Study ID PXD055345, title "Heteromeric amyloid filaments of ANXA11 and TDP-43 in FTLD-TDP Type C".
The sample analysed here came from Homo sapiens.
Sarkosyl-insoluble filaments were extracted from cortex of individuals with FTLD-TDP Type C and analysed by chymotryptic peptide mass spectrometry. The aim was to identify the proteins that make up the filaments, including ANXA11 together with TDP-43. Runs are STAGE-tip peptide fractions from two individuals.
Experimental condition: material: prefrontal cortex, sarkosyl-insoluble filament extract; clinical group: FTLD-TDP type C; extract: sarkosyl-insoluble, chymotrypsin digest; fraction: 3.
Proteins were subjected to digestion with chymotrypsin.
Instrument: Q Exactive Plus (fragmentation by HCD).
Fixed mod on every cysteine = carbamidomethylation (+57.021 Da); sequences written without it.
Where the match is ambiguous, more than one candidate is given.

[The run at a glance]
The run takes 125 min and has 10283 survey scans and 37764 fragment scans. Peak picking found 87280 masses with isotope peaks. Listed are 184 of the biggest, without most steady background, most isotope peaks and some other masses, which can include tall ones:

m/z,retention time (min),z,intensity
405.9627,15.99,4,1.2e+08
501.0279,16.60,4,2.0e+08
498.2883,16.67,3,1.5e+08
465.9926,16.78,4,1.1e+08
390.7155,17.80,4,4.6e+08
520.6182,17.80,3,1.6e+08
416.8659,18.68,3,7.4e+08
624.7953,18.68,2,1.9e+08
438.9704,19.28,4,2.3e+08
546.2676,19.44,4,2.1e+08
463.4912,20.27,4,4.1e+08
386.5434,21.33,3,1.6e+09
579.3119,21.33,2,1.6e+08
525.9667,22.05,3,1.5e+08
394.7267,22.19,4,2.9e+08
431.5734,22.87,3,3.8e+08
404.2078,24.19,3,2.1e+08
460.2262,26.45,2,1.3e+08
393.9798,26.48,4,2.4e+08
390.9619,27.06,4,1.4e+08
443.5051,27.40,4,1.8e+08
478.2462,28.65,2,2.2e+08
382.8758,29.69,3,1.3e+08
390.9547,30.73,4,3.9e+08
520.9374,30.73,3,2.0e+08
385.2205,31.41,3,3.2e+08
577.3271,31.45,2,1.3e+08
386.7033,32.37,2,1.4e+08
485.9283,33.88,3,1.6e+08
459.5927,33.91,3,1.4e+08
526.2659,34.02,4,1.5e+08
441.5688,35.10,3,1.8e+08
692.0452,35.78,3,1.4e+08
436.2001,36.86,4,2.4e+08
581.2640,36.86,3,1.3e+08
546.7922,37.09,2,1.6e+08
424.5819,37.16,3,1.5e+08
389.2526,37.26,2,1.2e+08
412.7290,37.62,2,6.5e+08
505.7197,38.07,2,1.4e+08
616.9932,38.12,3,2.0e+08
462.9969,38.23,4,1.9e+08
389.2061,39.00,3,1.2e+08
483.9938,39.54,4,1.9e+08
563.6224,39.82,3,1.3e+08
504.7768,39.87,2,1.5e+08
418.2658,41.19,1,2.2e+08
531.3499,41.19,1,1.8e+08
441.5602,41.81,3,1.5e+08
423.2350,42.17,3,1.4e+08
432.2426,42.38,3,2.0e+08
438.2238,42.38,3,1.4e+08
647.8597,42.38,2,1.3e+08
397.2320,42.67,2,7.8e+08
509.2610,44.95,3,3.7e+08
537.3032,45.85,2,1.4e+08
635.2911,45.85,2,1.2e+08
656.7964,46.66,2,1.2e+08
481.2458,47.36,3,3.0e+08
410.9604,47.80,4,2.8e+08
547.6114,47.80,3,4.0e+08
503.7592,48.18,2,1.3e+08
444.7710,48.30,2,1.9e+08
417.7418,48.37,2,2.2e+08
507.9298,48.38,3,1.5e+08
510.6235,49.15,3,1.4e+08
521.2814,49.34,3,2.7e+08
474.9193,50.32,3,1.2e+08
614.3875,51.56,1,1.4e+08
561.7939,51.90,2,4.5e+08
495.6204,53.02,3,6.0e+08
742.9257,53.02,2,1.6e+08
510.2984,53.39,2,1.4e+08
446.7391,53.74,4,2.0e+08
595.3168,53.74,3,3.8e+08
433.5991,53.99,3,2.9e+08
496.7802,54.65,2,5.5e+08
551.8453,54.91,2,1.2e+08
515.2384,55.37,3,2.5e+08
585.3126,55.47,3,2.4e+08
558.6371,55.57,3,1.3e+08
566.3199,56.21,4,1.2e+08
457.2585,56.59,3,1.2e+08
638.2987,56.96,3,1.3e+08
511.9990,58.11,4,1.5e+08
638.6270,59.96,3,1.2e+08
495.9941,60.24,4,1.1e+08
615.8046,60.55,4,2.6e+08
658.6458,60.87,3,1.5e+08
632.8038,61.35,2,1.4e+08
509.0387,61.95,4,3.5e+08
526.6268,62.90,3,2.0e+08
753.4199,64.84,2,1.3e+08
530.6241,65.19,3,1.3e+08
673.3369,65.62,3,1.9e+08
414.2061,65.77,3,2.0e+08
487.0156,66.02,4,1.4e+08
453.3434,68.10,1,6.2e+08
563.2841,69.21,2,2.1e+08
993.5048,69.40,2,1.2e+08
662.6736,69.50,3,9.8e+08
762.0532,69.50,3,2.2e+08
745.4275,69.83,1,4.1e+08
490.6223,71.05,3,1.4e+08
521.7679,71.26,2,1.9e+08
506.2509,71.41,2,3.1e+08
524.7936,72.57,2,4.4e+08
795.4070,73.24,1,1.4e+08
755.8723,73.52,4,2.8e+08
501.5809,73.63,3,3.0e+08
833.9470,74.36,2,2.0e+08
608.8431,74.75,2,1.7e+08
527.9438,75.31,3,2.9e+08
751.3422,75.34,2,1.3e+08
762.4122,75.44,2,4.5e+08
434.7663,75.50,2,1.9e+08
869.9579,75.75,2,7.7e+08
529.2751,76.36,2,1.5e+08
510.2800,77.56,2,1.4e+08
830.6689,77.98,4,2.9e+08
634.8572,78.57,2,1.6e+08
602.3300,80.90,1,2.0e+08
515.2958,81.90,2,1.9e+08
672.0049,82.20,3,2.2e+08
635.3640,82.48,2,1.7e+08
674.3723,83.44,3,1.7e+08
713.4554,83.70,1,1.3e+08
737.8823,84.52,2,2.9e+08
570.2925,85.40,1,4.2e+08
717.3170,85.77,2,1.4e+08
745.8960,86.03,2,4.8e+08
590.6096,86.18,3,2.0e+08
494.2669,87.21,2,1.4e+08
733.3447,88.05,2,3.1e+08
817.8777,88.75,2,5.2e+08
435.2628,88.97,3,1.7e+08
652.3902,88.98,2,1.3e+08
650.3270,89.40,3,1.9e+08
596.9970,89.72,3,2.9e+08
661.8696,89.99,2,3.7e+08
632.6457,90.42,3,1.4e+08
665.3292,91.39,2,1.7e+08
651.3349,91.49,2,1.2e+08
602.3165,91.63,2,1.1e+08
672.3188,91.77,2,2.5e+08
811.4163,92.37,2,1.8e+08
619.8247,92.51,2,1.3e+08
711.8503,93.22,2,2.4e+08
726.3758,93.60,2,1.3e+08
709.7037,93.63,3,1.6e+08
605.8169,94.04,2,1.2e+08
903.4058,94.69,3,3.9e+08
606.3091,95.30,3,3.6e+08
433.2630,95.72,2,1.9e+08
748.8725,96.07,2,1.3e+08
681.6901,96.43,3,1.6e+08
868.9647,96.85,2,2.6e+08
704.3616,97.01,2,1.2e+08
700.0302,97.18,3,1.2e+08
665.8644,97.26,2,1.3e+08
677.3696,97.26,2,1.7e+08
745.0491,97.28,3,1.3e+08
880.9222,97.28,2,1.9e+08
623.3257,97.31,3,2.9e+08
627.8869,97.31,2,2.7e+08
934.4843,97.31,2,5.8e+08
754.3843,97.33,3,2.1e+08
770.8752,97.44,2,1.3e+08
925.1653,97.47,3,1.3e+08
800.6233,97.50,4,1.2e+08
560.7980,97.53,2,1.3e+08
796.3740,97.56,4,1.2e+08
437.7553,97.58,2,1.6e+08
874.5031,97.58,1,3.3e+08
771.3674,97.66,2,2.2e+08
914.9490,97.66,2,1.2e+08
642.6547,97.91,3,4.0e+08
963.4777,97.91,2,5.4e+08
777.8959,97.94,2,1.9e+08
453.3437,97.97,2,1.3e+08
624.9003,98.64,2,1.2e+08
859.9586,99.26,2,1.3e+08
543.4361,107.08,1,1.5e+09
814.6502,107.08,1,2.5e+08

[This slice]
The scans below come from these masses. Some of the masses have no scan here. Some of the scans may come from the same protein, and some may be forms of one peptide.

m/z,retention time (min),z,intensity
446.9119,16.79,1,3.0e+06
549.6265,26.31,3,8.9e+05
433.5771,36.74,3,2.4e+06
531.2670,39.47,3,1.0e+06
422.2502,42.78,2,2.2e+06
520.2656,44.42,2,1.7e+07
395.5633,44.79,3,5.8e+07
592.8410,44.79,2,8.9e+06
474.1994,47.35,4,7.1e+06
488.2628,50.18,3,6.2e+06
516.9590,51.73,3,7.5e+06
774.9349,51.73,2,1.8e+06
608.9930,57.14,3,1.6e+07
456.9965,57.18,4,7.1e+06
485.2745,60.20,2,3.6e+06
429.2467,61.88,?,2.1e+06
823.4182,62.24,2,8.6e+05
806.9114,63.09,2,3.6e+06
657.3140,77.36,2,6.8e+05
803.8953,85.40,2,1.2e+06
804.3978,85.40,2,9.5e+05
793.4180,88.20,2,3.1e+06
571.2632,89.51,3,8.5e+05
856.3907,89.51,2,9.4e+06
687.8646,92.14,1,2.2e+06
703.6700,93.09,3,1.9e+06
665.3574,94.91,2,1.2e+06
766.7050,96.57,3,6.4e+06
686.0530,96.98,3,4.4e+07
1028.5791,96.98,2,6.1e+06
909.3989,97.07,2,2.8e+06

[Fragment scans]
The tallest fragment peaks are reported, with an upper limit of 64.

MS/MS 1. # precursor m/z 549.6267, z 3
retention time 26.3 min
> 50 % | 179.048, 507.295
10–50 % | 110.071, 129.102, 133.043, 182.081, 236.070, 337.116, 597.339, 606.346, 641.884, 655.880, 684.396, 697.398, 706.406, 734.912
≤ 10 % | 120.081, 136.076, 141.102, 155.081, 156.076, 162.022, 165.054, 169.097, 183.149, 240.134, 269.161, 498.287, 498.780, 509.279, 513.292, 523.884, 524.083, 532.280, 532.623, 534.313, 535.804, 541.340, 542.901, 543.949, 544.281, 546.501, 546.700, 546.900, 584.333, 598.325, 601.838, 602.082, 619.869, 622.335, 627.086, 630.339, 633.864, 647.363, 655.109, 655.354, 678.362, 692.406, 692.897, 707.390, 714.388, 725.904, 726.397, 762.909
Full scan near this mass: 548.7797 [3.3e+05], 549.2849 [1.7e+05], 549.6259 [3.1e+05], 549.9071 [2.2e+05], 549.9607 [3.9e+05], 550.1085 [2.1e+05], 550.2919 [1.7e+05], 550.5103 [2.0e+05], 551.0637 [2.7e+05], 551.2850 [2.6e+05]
Best hit: RISKRSGLDPTVTGC
Confidence: 0.90
Protein: Thioredoxin reductase 2, mitochondrial (TXNRD2, Q9NNW7)
Assigned peaks:
133.043  C(cam) immonium
179.048  y_1
236.070  y_2
337.116  y_3
498.287  b_9-H2O 2+
498.780  b_9-NH3 2+
507.295  b_9 2+
543.949  prec-NH3 3+
544.281  prec-NH3 3+ M+1
597.339  b_11-H2O 2+
606.346  b_11 2+
647.363  b_12-NH3 2+
655.880  b_12 2+
697.398  b_13-H2O 2+
706.406  b_13 2+
725.904  b_14-H2O 2+
726.397  b_14-NH3 2+
734.912  b_14 2+

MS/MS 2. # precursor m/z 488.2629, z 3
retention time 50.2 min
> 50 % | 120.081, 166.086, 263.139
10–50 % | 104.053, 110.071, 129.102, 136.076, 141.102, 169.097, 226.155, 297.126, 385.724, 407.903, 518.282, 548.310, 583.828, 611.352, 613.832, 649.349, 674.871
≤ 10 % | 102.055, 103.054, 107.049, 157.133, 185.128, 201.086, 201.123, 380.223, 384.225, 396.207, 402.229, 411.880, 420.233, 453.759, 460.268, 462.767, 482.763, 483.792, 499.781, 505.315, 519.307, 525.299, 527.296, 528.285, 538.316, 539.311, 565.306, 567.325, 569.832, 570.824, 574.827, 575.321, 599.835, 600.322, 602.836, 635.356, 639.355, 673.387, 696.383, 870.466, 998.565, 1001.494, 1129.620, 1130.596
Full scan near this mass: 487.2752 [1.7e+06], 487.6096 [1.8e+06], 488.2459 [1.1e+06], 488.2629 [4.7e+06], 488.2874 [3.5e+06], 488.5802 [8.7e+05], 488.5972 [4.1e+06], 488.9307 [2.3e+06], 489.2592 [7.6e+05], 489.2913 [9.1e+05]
Best hit: APKVREKDIEMF
Confidence: 0.99
Protein: Striatin-interacting protein 1 (STRIP1, Q5VSL9)
Assigned peaks:
102.055  E immonium
104.053  M immonium
120.081  F immonium
141.102  a_2
166.086  y_1
169.097  b_2
226.155  internal-PK
297.126  y_2
453.759  b_8-H2O 2+
462.767  b_8 2+
519.307  b_9 2+
574.827  b_10-H2O 2+
575.321  b_10-NH3 2+
583.828  b_10 2+
649.349  b_11 2+

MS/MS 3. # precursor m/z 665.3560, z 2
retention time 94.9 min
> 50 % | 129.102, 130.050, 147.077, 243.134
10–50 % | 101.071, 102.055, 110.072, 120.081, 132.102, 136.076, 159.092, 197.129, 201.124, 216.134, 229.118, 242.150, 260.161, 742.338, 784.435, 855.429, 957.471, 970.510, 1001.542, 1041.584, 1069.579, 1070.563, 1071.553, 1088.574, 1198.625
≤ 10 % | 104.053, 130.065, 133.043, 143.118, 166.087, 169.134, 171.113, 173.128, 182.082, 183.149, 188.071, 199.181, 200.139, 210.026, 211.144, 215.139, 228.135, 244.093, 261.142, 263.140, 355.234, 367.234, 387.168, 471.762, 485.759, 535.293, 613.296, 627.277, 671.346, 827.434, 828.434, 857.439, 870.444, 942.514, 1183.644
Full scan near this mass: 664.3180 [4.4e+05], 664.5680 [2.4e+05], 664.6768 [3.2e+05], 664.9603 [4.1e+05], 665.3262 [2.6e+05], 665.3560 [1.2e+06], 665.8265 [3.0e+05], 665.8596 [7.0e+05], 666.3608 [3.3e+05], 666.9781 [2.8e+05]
Best hit: SKPISWEELLQ
Confidence: 0.95
Protein: Striatin-interacting protein 1 (STRIP1, Q5VSL9)
Assigned peaks:
101.071  Q immonium
102.055  E immonium
130.050  y_1-NH3
147.077  y_1
159.092  W immonium
216.134  b_2
242.150  y_2-H2O
243.134  y_2-NH3
260.161  y_2
355.234  y_3-H2O
613.296  internal-PISWE
742.338  internal-PISWEE
828.434  b_7
957.471  b_8
1070.563  b_9
1183.644  b_10

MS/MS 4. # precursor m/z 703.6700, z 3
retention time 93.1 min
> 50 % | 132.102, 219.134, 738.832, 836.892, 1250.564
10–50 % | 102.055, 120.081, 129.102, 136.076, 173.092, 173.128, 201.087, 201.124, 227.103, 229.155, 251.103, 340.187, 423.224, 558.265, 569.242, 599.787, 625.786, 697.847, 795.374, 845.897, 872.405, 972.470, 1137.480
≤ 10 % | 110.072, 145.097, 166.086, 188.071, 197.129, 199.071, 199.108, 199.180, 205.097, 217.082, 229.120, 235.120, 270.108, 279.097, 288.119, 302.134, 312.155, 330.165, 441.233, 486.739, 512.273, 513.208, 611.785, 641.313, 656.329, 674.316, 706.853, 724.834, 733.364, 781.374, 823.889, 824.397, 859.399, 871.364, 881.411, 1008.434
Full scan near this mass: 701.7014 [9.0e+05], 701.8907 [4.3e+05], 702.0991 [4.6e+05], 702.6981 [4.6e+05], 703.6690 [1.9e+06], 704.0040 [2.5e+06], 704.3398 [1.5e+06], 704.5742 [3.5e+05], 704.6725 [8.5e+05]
Best hit: DYPHCVVHELPELTAESL
Confidence: 0.99
Protein: Striatin-interacting protein 1 (STRIP1, Q5VSL9)
Assigned peaks:
102.055  E immonium
110.072  H immonium
132.102  y_1
136.076  Y immonium
145.097  internal-TA-CO
173.092  internal-TA
199.071  internal-ES-H2O
199.108  internal-PE-CO
201.087  internal-AE
201.124  y_2-H2O
217.082  internal-ES
219.134  y_2
227.103  internal-PE
235.120  internal-PH
251.103  a_2
270.108  internal-AES-H2O
279.097  b_2
288.119  internal-AES
302.134  internal-TAE
330.165  y_3-H2O
340.187  internal-ELP
441.233  internal-PELT
512.273  internal-PELTA
513.208  b_4
569.242  b_9 2+
625.786  b_10 2+
641.313  internal-PELTAE
674.316  b_11 2+
738.832  b_12 2+
795.374  b_13 2+
836.892  b_14-H2O 2+
845.897  b_14 2+
872.405  b_15-H2O 2+
881.411  b_15 2+
1008.434  b_8
1137.480  b_9
1250.564  b_10

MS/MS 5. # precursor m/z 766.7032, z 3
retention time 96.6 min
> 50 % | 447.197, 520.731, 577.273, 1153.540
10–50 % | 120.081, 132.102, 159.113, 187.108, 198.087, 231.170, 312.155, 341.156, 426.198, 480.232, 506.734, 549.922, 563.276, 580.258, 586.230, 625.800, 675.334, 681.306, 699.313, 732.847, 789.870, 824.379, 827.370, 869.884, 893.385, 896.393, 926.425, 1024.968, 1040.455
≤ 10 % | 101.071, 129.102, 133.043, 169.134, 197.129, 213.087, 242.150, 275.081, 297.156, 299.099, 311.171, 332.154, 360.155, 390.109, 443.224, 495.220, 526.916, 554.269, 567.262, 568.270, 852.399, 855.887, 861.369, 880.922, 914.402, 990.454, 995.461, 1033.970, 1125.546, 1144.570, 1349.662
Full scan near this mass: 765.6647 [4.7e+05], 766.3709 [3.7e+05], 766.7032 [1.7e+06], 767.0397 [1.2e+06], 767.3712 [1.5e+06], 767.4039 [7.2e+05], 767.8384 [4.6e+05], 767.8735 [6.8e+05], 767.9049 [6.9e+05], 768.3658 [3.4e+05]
Best hit: DRAHSNPDFLPVDNCLQSVL picked at isotope +1
Confidence: 0.99
Protein: Striatin-interacting protein 1 (STRIP1, Q5VSL9)
Assigned peaks:
101.071  Q immonium
120.081  F immonium
132.102  y_1
133.043  C(cam) immonium
159.113  internal-SV-CO
169.134  internal-PV-CO
187.108  internal-SV
197.129  internal-PV
213.087  internal-PD
231.170  y_2
242.150  internal-LQ
275.081  internal-NC
312.155  internal-PVD
332.154  b_6-H2O 2+
341.156  b_6 2+
360.155  internal-PDF
390.109  internal-DNC
426.198  internal-PVDN
447.197  b_8 2+
480.232  b_4
520.731  b_9 2+
567.262  b_5
568.270  b_10-H2O 2+
577.273  b_10 2+
586.230  internal-PVDNC
625.800  b_11 2+
675.334  b_12 2+
681.306  b_6
699.313  internal-PVDNCL
732.847  b_13 2+
789.870  b_14 2+
861.369  b_15-NH3 2+
869.884  b_15 2+
893.385  b_8
926.425  b_16 2+
990.454  b_17 2+
1024.968  b_18-H2O 2+
1033.970  b_18 2+
1040.455  b_9
1125.546  a_10
1144.570  y_10
1153.540  b_10
1349.662  b_12

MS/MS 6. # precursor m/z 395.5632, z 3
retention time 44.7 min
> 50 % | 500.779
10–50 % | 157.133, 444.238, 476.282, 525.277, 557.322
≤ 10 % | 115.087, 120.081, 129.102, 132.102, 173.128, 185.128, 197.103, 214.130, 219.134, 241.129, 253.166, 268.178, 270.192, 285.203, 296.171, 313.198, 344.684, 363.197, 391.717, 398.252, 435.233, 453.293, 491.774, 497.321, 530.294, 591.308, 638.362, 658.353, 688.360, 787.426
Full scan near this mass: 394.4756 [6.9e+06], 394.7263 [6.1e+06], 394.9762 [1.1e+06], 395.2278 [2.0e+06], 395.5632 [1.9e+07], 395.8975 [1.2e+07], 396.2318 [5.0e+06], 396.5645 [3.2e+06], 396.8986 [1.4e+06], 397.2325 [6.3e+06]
Best hit: AIGRVPDTRSL
Confidence: 0.99
Protein: Thioredoxin reductase 2, mitochondrial (TXNRD2, Q9NNW7)
Assigned peaks:
132.102  y_1
157.133  a_2
185.128  b_2
214.130  internal-GR
219.134  y_2
313.198  internal-GRV
344.684  y_6 2+
398.252  b_4
476.282  y_4
491.774  y_9-H2O 2+
497.321  b_5
500.779  y_9 2+
557.322  y_10 2+
591.308  y_5
688.360  y_6
787.426  y_7

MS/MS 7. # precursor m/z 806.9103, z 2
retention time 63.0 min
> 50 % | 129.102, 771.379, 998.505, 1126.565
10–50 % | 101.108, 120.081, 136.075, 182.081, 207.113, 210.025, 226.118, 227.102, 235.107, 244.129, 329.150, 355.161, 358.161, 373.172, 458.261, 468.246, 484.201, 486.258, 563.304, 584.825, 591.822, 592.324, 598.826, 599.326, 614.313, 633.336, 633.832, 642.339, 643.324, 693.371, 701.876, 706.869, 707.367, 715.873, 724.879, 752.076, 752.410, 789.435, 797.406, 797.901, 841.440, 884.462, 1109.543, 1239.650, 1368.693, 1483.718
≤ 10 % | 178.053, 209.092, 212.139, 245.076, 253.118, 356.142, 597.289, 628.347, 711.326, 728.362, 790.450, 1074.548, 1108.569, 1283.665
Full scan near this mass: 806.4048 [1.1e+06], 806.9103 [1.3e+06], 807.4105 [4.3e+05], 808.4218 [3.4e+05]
Best hit: KDEIQNIQRASFY picked at isotope +1
Confidence: 0.99
Protein: Isoform 3 of Myosin-10 (MYH10, P35580-3) (or a close relative)
Assigned peaks:
101.108  a_1
120.081  F immonium
136.075  Y immonium
182.081  y_1
207.113  internal-SF-CO
226.118  b_2-H2O
227.102  b_2-NH3
235.107  internal-SF
244.129  b_2
245.076  internal-DE
329.150  y_2
355.161  b_3-H2O
356.142  b_3-NH3
358.161  internal-DEI
373.172  b_3
458.261  a_4
468.246  b_4-H2O
486.258  b_4
563.304  b_9 2+
597.289  b_5-NH3
598.826  b_10 2+
599.326  b_10 2+ M+1
614.313  b_5
633.336  b_11-H2O 2+
633.832  b_11-NH3 2+
642.339  b_11 2+
643.324  y_5
706.869  b_12-H2O 2+
707.367  b_12-NH3 2+
711.326  b_6-NH3
715.873  b_12 2+
728.362  b_6
771.379  y_6
797.406  prec-H2O 2+
797.901  prec-NH3 2+
841.440  b_7
884.462  y_7
998.505  y_8
1108.569  b_9-NH3
1109.543  y_9-NH3
1126.565  y_9
1239.650  y_10
1283.665  b_11
1368.693  y_11
1483.718  y_12

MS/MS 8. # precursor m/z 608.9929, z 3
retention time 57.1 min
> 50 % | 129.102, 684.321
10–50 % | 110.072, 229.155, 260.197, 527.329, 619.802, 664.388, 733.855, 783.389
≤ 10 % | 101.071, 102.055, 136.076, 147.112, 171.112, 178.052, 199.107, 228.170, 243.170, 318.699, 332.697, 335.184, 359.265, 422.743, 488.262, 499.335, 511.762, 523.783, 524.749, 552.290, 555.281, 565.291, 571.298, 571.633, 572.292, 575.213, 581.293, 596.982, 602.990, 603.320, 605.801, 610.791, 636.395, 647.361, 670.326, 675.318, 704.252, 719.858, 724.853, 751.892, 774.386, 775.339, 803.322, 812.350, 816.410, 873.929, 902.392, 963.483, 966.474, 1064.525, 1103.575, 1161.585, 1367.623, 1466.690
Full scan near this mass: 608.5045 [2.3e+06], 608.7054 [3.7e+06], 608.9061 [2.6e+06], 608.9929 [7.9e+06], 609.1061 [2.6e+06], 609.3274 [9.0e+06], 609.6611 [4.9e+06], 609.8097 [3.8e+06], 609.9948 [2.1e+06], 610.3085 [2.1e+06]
Best hit: RTVGIHPTCSEEVVKL
Confidence: 0.99
Protein: Thioredoxin reductase 2, mitochondrial (TXNRD2, Q9NNW7)
Assigned peaks:
102.055  E immonium
110.072  H immonium
171.112  internal-GI
199.107  internal-PT
228.170  internal-VK
243.170  y_2-NH3
260.197  y_2
332.697  b_6 2+
359.265  y_3
422.743  b_8-H2O 2+
499.335  a_5
511.762  b_9 2+
527.329  b_5
555.281  b_10 2+
572.292  y_10-H2O 2+
575.213  internal-PTCSE
581.293  y_10 2+
602.990  prec-H2O 3+
603.320  prec-NH3 3+
610.791  b_11-H2O 2+
619.802  b_11 2+
636.395  a_6
647.361  b_6-NH3
664.388  b_6
675.318  b_12-H2O 2+
684.321  b_12 2+
704.252  internal-PTCSEE
724.853  b_13-H2O 2+
733.855  b_13 2+
774.386  b_14-H2O 2+
783.389  b_14 2+
963.483  y_8
1064.525  y_9
1161.585  y_10
1367.623  b_12
1466.690  b_13

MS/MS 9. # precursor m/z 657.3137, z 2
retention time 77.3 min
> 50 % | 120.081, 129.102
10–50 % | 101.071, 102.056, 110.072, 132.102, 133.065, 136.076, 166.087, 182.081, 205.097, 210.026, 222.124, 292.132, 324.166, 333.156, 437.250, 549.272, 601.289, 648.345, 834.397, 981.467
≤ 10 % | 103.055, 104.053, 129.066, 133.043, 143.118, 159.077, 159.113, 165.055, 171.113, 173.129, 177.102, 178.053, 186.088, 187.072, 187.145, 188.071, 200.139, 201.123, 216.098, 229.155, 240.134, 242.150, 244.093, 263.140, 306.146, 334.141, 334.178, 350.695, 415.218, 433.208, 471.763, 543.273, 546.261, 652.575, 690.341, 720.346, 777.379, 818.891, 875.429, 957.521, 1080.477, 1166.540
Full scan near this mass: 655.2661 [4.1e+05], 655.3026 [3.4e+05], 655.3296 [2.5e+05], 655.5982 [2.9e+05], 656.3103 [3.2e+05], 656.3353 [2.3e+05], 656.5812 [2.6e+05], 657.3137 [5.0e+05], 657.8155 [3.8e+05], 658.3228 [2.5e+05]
Best hit: FGQFGEVKECL
Confidence: 0.99
Protein: RNA-binding protein Musashi homolog 1 (MSI1, O43347)
Assigned peaks:
101.071  Q immonium
102.056  E immonium
120.081  F immonium
132.102  y_1
133.043  C(cam) immonium
177.102  a_2
205.097  b_2
292.132  y_2
333.156  b_3
334.141  internal-FGE
433.208  internal-FGEV
546.261  y_9-H2O 2+
549.272  y_4
648.345  y_5
777.379  y_6
834.397  y_7
875.429  b_8-H2O
981.467  y_8
1166.540  y_10

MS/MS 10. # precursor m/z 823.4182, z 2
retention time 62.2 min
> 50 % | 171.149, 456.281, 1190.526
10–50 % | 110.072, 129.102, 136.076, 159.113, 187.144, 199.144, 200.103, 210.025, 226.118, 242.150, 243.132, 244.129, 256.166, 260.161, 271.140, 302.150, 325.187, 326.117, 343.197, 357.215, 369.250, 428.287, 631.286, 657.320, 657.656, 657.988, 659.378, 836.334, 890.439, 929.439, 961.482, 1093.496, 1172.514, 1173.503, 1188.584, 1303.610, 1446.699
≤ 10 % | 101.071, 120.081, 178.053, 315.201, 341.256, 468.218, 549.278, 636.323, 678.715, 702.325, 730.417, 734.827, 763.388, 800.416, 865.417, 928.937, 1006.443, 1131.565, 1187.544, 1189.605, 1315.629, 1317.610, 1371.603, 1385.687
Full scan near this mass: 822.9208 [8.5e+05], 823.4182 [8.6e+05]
Best hit: VVGGGSGGLACAKEAAQL picked at isotope +1
Confidence: 0.90
Protein: Thioredoxin reductase 2, mitochondrial (TXNRD2, Q9NNW7)
Assigned peaks:
101.071  Q immonium
171.149  a_2
199.144  b_2
242.150  y_2-H2O
243.132  y_2-NH3
256.166  b_3
260.161  y_2
271.140  internal-AAQ
549.278  b_13-NH3 2+
659.378  y_6
730.417  y_7
890.439  y_8
961.482  y_9
1315.629  y_14-NH3
1385.687  b_16
1446.699  y_16

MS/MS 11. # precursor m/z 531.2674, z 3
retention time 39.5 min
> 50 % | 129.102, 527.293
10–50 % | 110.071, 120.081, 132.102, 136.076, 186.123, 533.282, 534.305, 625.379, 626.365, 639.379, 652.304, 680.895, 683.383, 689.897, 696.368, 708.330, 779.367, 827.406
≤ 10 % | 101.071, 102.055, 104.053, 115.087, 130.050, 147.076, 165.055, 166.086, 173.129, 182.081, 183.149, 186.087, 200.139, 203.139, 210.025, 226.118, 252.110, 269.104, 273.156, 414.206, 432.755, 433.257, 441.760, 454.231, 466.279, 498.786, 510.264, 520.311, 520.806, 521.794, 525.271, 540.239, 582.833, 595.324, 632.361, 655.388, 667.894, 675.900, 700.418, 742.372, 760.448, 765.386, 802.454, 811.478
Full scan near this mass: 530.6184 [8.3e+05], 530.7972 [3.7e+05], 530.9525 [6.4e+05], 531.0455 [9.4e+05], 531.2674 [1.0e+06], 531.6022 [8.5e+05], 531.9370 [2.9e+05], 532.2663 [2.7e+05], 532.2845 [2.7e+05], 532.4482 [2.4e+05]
Best hit: HNIETGIMTEKRY
Confidence: 0.99
Protein: Neurexin-3 (NRXN3, Q9Y4C0)
Assigned peaks:
102.055  E immonium
104.053  M immonium
110.071  H immonium
136.076  Y immonium
182.081  y_1
252.110  b_2
414.206  y_6 2+
466.279  y_3
525.271  prec-H2O 3+
595.324  y_4
652.304  b_6
696.368  y_5
765.386  b_7
827.406  y_6

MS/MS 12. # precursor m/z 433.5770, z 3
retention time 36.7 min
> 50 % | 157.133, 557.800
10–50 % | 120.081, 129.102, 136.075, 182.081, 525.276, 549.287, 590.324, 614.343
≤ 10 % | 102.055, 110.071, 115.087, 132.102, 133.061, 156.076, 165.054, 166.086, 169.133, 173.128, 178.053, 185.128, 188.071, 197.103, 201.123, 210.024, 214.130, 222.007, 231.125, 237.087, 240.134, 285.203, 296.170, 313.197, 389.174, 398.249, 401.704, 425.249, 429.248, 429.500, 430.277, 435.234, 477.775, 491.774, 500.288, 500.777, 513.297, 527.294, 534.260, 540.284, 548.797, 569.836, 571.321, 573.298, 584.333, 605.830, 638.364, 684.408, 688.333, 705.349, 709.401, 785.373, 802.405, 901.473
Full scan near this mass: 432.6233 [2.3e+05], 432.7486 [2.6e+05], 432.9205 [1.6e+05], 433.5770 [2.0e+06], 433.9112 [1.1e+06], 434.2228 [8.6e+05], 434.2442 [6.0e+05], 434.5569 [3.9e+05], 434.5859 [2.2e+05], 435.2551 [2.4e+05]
Against scan 6, this peptide measures about 114.04 Da heavier. Shared peaks include that scan's b_2 and b_4. Moved by the same mass, divided by the ion's charge: scan 6's y_4 to 590.324 (y_5 here), y_5 to 705.349 (y_6 here), y_6 to 802.405 (y_7 here), y_6 2+ to 401.704 (y_7 2+ here), y_7 to 901.473 (y_8 here).
Best hit: AIGRVPDTRSLN
Confidence: 0.99
Protein: Thioredoxin reductase 2, mitochondrial (TXNRD2, Q9NNW7)
Assigned peaks:
133.061  y_1
157.133  a_2
173.128  internal-SL-CO
185.128  b_2
201.123  internal-SL
214.130  internal-GR
313.197  internal-GRV
398.249  b_4
401.704  y_7 2+
527.294  b_10 2+
548.797  y_10-H2O 2+
549.287  y_10-NH3 2+
557.800  y_10 2+
573.298  y_5-NH3
590.324  y_5
605.830  y_11-NH3 2+
614.343  y_11 2+
705.349  y_6
709.401  b_7
785.373  y_7-NH3
802.405  y_7
901.473  y_8

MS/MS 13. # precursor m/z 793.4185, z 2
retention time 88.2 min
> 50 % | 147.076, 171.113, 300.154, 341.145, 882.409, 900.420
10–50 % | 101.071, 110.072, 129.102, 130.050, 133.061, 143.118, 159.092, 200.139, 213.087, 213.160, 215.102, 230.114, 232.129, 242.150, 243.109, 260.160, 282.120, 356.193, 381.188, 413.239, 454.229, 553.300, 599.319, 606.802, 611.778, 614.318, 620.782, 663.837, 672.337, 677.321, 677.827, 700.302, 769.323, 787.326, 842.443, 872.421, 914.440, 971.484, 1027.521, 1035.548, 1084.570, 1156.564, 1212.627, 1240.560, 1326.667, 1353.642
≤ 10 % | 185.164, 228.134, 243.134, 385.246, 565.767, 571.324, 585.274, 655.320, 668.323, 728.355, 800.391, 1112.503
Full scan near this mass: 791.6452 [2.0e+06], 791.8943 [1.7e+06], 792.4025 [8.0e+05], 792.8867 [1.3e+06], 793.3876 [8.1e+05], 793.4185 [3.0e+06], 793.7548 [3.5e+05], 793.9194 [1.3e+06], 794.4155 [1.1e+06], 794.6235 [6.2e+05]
Best hit: VAELWKDEIQNIQ
Confidence: 0.99
Protein: Isoform 3 of Myosin-10 (MYH10, P35580-3) (or a close relative)
Assigned peaks:
101.071  Q immonium
130.050  y_1-NH3
143.118  a_2
147.076  y_1
159.092  W immonium
171.113  b_2
242.150  y_2-H2O
243.134  y_2-NH3
260.160  y_2
300.154  b_3
356.193  y_3-H2O
385.246  a_4
413.239  b_4
571.324  a_5
599.319  b_5
655.320  b_11-NH3 2+
663.837  b_11 2+
842.443  b_7
971.484  b_8
1084.570  b_9
1156.564  y_9-NH3
1212.627  b_10
1326.667  b_11

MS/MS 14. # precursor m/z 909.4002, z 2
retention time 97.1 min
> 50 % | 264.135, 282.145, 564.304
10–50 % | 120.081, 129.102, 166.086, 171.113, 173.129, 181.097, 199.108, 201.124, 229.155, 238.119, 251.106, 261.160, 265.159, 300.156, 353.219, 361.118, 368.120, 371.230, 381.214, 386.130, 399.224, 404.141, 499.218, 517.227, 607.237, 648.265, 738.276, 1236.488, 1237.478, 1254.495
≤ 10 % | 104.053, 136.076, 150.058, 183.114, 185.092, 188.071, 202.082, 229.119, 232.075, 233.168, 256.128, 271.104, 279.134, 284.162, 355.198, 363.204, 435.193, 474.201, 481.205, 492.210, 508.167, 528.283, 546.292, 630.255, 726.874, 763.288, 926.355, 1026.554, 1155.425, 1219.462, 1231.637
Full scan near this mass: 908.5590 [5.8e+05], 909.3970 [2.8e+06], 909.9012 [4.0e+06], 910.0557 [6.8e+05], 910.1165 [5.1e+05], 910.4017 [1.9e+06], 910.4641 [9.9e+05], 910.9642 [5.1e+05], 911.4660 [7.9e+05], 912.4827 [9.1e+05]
Best hit: GGSSDLMDYDNVPTTVF
Confidence: 0.99
Protein: Thioredoxin reductase 2, mitochondrial (TXNRD2, Q9NNW7)
Assigned peaks:
104.053  M immonium
120.081  F immonium
136.076  Y immonium
166.086  y_1
202.082  b_3
271.104  b_4-H2O
282.145  internal-PTT-H2O
300.156  internal-PTT
386.130  b_5-H2O
399.224  internal-VPTT
404.141  b_5
492.210  internal-YDNV
499.218  b_6-H2O
508.167  internal-DYDN
517.227  b_6
546.292  y_5-H2O
564.304  y_5
630.255  b_7-H2O
648.265  b_7
763.288  b_8
926.355  b_9
1155.425  b_11
1236.488  b_12-H2O
1237.478  b_12-NH3
1254.495  b_12

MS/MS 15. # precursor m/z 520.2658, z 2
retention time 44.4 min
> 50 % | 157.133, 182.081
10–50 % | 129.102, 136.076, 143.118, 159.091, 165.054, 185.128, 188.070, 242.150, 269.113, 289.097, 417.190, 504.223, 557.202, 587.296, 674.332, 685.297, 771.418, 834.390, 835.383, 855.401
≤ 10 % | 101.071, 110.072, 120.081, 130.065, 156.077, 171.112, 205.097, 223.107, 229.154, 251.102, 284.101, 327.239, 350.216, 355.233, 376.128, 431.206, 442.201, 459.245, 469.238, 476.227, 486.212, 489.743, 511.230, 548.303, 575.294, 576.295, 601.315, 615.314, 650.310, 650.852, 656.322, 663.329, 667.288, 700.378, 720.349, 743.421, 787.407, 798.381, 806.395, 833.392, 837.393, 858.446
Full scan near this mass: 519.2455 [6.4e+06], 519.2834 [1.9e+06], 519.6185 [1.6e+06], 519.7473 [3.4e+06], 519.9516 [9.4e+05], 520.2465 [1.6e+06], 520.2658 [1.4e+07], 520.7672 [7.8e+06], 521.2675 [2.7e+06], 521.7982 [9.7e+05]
Best hit: ALGIKCGASY
Confidence: 0.99
Protein: Thioredoxin reductase 2, mitochondrial (TXNRD2, Q9NNW7)
Assigned peaks:
136.076  Y immonium
143.118  internal-LG-CO
157.133  a_2
171.112  internal-LG
182.081  y_1
185.128  b_2
242.150  b_3
251.102  y_2-H2O
269.113  y_2
289.097  internal-CGA
327.239  a_4
355.233  b_4
376.128  internal-CGAS
417.190  internal-KCGA
557.202  y_5
667.288  y_6-H2O
685.297  y_6
700.378  b_7
743.421  a_8
771.418  b_8
798.381  y_7
837.393  y_8-H2O
855.401  y_8
858.446  b_9

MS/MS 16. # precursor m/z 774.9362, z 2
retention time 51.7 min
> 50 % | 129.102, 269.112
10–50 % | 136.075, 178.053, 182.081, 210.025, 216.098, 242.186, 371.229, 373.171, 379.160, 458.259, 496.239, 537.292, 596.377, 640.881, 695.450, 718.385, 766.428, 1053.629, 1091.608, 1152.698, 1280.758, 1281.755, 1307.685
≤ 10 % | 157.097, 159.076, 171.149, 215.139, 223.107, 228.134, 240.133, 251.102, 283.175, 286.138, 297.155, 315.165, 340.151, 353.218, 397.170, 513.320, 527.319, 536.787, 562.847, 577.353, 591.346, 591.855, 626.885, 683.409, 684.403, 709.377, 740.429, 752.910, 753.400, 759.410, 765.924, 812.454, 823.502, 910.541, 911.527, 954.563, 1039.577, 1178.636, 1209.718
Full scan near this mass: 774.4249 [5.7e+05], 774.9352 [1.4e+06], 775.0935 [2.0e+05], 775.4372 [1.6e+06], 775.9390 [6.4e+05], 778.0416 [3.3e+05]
Best hit: LKESPGKTLVVGASY
Confidence: 0.99
Protein: Thioredoxin reductase 2, mitochondrial (TXNRD2, Q9NNW7)
Assigned peaks:
129.102  internal-VG-CO
136.075  Y immonium
157.097  internal-VG
159.076  internal-AS
182.081  y_1
215.139  internal-TL
216.098  internal-GAS
228.134  internal-VGA
242.186  b_2
251.102  y_2-H2O
269.112  y_2
283.175  internal-PGK
315.165  internal-VGAS
340.151  y_3
353.218  b_3-H2O
371.229  b_3
379.160  y_4-H2O
397.170  y_4
458.259  b_4
496.239  y_5
527.319  b_10 2+
596.377  internal-PGKTLV
640.881  b_13 2+
684.403  b_14 2+
740.429  b_7
765.924  prec-H2O 2+
766.428  prec-NH3 2+
954.563  b_9
1053.629  b_10
1091.608  y_11
1152.698  b_11
1178.636  y_12
1209.718  b_12
1280.758  b_13
1281.755  b_13 M+1
1307.685  y_13

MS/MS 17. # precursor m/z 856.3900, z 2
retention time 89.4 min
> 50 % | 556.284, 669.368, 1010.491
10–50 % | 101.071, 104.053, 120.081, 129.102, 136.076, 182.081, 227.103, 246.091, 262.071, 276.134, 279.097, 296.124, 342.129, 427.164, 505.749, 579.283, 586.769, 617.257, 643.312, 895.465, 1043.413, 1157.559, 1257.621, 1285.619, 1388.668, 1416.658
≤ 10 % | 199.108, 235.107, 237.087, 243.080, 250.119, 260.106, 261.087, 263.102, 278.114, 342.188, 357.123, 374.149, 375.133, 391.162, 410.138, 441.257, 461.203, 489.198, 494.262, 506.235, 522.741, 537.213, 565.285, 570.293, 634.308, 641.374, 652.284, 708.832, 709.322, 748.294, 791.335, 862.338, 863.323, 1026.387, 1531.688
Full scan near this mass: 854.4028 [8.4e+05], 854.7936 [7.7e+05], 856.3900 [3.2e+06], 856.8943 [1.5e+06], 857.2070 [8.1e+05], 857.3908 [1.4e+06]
Best hit: GQRVDLPEDFQMNY
Confidence: 0.99
Protein: Striatin-interacting protein 1 (STRIP1, Q5VSL9)
Assigned peaks:
101.071  Q immonium
104.053  M immonium
120.081  F immonium
136.076  Y immonium
182.081  y_1
199.108  internal-PE-CO
227.103  internal-PE
235.107  internal-DF-CO
246.091  internal-MN
260.106  internal-QM
263.102  internal-DF
276.134  internal-FQ
278.114  y_2-H2O
279.097  y_2-NH3
296.124  y_2
342.129  internal-PED
342.188  b_3
374.149  internal-QMN
391.162  internal-DFQ
410.138  y_3-NH3
427.164  y_3
441.257  b_4
489.198  internal-PEDF
505.749  b_9 2+
537.213  y_4-H2O
556.284  b_5
579.283  b_10 2+
617.257  internal-PEDFQ
634.308  b_11-H2O 2+
641.374  a_6
643.312  b_11 2+
669.368  b_6
708.832  b_12 2+
748.294  internal-PEDFQM
895.465  b_8
1010.491  b_9
1026.387  y_8-NH3
1043.413  y_8
1157.559  b_10
1257.621  a_11
1285.619  b_11
1388.668  a_12
1416.658  b_12

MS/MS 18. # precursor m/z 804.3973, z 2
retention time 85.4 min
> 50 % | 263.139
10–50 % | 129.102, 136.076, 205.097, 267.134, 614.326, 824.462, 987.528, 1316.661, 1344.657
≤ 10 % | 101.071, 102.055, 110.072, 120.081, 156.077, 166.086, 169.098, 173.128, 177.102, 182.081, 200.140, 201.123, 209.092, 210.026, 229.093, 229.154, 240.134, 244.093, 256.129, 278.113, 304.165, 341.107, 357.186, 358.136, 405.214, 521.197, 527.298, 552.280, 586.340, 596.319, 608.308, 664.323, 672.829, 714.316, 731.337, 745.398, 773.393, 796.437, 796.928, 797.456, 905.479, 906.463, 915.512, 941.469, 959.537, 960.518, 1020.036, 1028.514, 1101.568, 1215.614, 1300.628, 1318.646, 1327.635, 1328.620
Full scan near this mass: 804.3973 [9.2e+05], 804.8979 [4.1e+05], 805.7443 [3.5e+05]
Best hit: RAELGSPLYNNEPF picked at isotope +1
Confidence: 0.99
Protein: Striatin-interacting protein 1 (STRIP1, Q5VSL9)
Assigned peaks:
102.055  E immonium
120.081  F immonium
136.076  Y immonium
166.086  y_1
229.093  internal-NN
244.093  internal-NE
263.139  y_2
278.113  internal-YN
357.186  b_3
358.136  internal-NNE
521.197  internal-YNNE
527.298  b_5
596.319  b_6-H2O
608.308  b_11 2+
614.326  b_6
664.323  b_12-NH3 2+
672.829  b_12 2+
731.337  internal-PLYNNE
824.462  b_8
959.537  a_9
987.528  b_9
1101.568  b_10
1215.614  b_11
1316.661  a_12
1327.635  b_12-NH3
1344.657  b_12

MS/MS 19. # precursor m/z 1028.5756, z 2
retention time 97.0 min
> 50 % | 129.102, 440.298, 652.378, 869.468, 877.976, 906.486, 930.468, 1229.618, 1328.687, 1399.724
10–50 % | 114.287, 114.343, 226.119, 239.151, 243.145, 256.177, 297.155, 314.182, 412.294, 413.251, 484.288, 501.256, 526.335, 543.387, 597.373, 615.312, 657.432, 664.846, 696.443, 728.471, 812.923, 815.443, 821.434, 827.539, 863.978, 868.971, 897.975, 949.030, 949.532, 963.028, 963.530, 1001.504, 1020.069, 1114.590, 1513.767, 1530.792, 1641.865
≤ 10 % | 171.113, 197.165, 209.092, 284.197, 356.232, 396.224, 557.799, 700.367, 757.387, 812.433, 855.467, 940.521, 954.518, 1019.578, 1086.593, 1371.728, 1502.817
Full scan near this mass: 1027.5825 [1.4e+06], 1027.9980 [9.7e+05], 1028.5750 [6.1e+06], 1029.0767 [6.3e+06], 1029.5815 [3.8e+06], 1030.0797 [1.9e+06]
Best hit: VRLAPDYDALDVANKIGII
Confidence: 0.99
Protein: Large ribosomal subunit protein uL23 (RPL23A, P62750)
Assigned peaks:
171.113  internal-VA
239.151  b_2-NH3
243.145  internal-NK
256.177  b_2
284.197  y_3-H2O
314.182  internal-ANK
356.232  internal-NKI
412.294  internal-KIGI
413.251  internal-VANK
440.298  b_4
501.256  b_9 2+
543.387  y_5
557.799  b_10 2+
615.312  b_11 2+
652.378  b_6
657.432  y_6
664.846  b_12 2+
700.367  b_13 2+
728.471  y_7
757.387  b_14 2+
812.433  b_15-H2O 2+
812.923  b_15-NH3 2+
815.443  b_7
821.434  b_15 2+
827.539  y_8
868.971  b_16-H2O 2+
869.468  b_16-NH3 2+
877.976  b_16 2+
897.975  b_17-NH3 2+
906.486  b_17 2+
930.468  b_8
954.518  b_18-NH3 2+
963.028  b_18 2+
963.530  b_18 2+ M+1
1001.504  b_9
1019.578  prec-H2O 2+
1020.069  prec-NH3 2+
1086.593  a_10
1114.590  b_10
1229.618  b_11
1328.687  b_12
1371.728  a_13
1399.724  b_13
1513.767  b_14
1641.865  b_15

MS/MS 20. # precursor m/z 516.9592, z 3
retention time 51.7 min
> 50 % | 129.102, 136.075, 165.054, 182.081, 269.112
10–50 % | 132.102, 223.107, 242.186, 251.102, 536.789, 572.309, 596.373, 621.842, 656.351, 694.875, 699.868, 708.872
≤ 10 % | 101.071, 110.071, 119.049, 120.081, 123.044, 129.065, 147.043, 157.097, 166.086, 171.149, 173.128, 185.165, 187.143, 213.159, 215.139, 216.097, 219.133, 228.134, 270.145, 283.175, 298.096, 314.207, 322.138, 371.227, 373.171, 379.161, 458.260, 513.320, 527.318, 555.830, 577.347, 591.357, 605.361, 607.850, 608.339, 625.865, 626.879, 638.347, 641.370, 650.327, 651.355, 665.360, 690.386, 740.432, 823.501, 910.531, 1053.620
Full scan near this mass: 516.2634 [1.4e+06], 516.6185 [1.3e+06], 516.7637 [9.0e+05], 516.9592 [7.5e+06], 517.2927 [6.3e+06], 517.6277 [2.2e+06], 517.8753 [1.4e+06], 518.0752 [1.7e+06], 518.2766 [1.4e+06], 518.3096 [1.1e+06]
Same neutral mass as scan 16, in a different charge state and at about the same time. The peaks in common include scan 16's b_2, b_3, b_4, b_7, b_10, b_10 2+, y_1 and y_2.
Best hit: LKESPGKTLVVGASY
Confidence: 0.98
Protein: Thioredoxin reductase 2, mitochondrial (TXNRD2, Q9NNW7)
Assigned peaks:
136.075  Y immonium
182.081  y_1
216.097  internal-GAS
228.134  internal-VGA
242.186  b_2
251.102  y_2-H2O
269.112  y_2
283.175  internal-PGK
314.207  internal-TLV
322.138  y_3-H2O
371.227  b_3
379.161  y_4-H2O
458.260  b_4
527.318  b_10 2+
596.373  internal-PGKTLV
605.361  b_12 2+
690.386  y_7-H2O
740.432  b_7
1053.620  b_10

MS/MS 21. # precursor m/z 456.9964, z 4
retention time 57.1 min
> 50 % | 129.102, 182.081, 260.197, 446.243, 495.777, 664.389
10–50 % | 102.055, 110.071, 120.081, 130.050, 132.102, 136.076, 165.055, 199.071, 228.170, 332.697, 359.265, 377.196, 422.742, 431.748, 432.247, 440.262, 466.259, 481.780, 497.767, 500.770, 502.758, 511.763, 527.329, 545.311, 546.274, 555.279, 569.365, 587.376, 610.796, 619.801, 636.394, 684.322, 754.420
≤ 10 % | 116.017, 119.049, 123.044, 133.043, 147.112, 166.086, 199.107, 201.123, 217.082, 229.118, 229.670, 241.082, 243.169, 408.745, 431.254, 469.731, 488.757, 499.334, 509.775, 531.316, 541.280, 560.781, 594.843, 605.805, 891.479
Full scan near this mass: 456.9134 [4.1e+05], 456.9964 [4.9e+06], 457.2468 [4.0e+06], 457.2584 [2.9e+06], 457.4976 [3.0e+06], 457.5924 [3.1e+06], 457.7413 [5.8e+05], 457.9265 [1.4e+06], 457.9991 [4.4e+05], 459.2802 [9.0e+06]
Same neutral mass as scan 8, in a different charge state and at about the same time. Recurring here: that scan's b_6, b_6 2+, b_9 2+, b_10 2+, b_11 2+, b_12 2+, y_2 and y_3.
Best hit: RTVGIHPTCSEEVVKL
Confidence: 0.99
Protein: Thioredoxin reductase 2, mitochondrial (TXNRD2, Q9NNW7)
Assigned peaks:
102.055  E immonium
110.071  H immonium
132.102  y_1
133.043  C(cam) immonium
229.670  y_4 2+
243.169  y_2-NH3
260.197  y_2
332.697  b_6 2+
359.265  y_3
422.742  b_8-H2O 2+
431.748  b_8 2+
432.247  b_8 2+ M+1
499.334  a_5
502.758  b_9-H2O 2+
511.763  b_9 2+
527.329  b_5
546.274  b_10-H2O 2+
555.279  b_10 2+
569.365  y_5-H2O
587.376  y_5
610.796  b_11-H2O 2+
619.801  b_11 2+
636.394  a_6
664.389  b_6
684.322  b_12 2+

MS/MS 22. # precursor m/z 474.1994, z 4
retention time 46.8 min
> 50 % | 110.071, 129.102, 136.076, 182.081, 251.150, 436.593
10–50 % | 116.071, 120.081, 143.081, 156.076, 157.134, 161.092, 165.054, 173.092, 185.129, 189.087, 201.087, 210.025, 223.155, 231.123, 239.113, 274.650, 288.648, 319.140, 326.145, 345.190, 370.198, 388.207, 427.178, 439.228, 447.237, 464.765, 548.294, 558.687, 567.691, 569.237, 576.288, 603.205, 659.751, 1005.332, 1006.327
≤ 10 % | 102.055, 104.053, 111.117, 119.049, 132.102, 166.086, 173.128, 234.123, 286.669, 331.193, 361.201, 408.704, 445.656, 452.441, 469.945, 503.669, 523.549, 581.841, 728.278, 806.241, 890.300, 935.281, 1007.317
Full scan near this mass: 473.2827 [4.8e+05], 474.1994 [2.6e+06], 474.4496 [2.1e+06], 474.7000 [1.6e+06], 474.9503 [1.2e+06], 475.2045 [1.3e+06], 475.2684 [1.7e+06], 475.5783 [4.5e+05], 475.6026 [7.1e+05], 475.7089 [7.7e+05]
Best hit: none found

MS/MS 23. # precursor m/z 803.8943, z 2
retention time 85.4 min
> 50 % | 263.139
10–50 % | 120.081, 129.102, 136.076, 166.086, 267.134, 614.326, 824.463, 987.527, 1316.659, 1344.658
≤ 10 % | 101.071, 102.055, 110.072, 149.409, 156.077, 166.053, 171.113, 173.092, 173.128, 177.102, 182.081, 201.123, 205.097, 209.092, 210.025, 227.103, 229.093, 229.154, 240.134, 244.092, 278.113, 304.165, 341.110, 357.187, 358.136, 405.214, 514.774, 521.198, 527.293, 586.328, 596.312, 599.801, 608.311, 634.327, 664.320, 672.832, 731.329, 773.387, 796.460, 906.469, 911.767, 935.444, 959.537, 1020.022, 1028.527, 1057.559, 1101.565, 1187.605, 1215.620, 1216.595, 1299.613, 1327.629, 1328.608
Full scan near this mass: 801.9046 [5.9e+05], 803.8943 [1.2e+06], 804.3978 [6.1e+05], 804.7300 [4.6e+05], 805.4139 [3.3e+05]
Best hit: RAELGSPLYNNEPF
Confidence: 0.99
Protein: Striatin-interacting protein 1 (STRIP1, Q5VSL9)
Assigned peaks:
102.055  E immonium
120.081  F immonium
136.076  Y immonium
166.086  y_1
171.113  internal-LG
209.092  internal-EP-H2O
227.103  internal-EP
229.093  internal-NN
244.092  internal-NE
263.139  y_2
278.113  internal-YN
357.187  b_3
358.136  internal-NNE
521.198  internal-YNNE
527.293  b_5
586.328  a_6
596.312  b_6-H2O
599.801  b_11-NH3 2+
608.311  b_11 2+
614.326  b_6
664.320  b_12-NH3 2+
672.832  b_12 2+
824.463  b_8
959.537  a_9
987.527  b_9
1101.565  b_10
1215.620  b_11
1316.659  a_12
1327.629  b_12-NH3
1344.658  b_12

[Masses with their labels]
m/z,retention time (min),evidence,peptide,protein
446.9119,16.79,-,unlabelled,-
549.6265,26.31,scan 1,RISKRSGLDPTVTGC,TXNRD2
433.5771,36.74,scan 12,AIGRVPDTRSLN,TXNRD2
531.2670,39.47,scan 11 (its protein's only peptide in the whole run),HNIETGIMTEKRY,NRXN3 (rests on one peptide)
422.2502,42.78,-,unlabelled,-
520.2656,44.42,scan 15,ALGIKCGASY,TXNRD2
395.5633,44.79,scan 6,AIGRVPDTRSL,TXNRD2
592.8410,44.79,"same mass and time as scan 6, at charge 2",AIGRVPDTRSL,TXNRD2
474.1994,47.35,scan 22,unlabelled,-
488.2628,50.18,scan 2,APKVREKDIEMF,STRIP1
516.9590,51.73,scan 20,LKESPGKTLVVGASY,TXNRD2
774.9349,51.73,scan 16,LKESPGKTLVVGASY,TXNRD2
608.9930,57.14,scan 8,RTVGIHPTCSEEVVKL,TXNRD2
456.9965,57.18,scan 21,RTVGIHPTCSEEVVKL,TXNRD2
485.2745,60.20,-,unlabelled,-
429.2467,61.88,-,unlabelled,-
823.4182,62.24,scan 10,VVGGGSGGLACAKEAAQL picked at isotope +1,TXNRD2
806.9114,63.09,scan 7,KDEIQNIQRASFY picked at isotope +1,MYH10 (or a close relative)
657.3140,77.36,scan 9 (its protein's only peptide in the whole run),FGQFGEVKECL,MSI1 (rests on one peptide)
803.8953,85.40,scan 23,RAELGSPLYNNEPF,STRIP1
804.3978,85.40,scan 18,RAELGSPLYNNEPF picked at isotope +1,STRIP1
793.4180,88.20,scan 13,VAELWKDEIQNIQ,MYH10 (or a close relative)
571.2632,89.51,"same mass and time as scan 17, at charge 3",GQRVDLPEDFQMNY,STRIP1
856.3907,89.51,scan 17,GQRVDLPEDFQMNY,STRIP1
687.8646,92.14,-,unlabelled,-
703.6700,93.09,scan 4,DYPHCVVHELPELTAESL,STRIP1
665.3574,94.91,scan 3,SKPISWEELLQ,STRIP1
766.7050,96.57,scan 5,DRAHSNPDFLPVDNCLQSVL picked at isotope +1,STRIP1
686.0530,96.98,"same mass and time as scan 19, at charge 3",VRLAPDYDALDVANKIGII,RPL23A
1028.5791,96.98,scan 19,VRLAPDYDALDVANKIGII,RPL23A
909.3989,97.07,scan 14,GGSSDLMDYDNVPTTVF,TXNRD2

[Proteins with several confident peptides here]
- Scans 1, 6, 8, 10, 12, 14, 15, 16, 20 and 21: 8 peptides of Thioredoxin reductase 2, mitochondrial (TXNRD2, Q9NNW7). These scans cover residues 44-61, 214-228, 315-326, 384-400, 478-487 and 492-522 of its 524 residues.
- Scans 2, 3, 4, 5, 17, 18 and 23: 6 peptides of Striatin-interacting protein 1 (STRIP1, Q5VSL9). These scans cover residues 249-262, 425-436, 635-652, 784-817 and 827-837 of its 837 residues.
- Scans 7 and 13: 2 peptides of Isoform 3 of Myosin-10 (MYH10, P35580-3). These scans cover residues 615-632 of its 1997 residues. Each could also come from a close relative.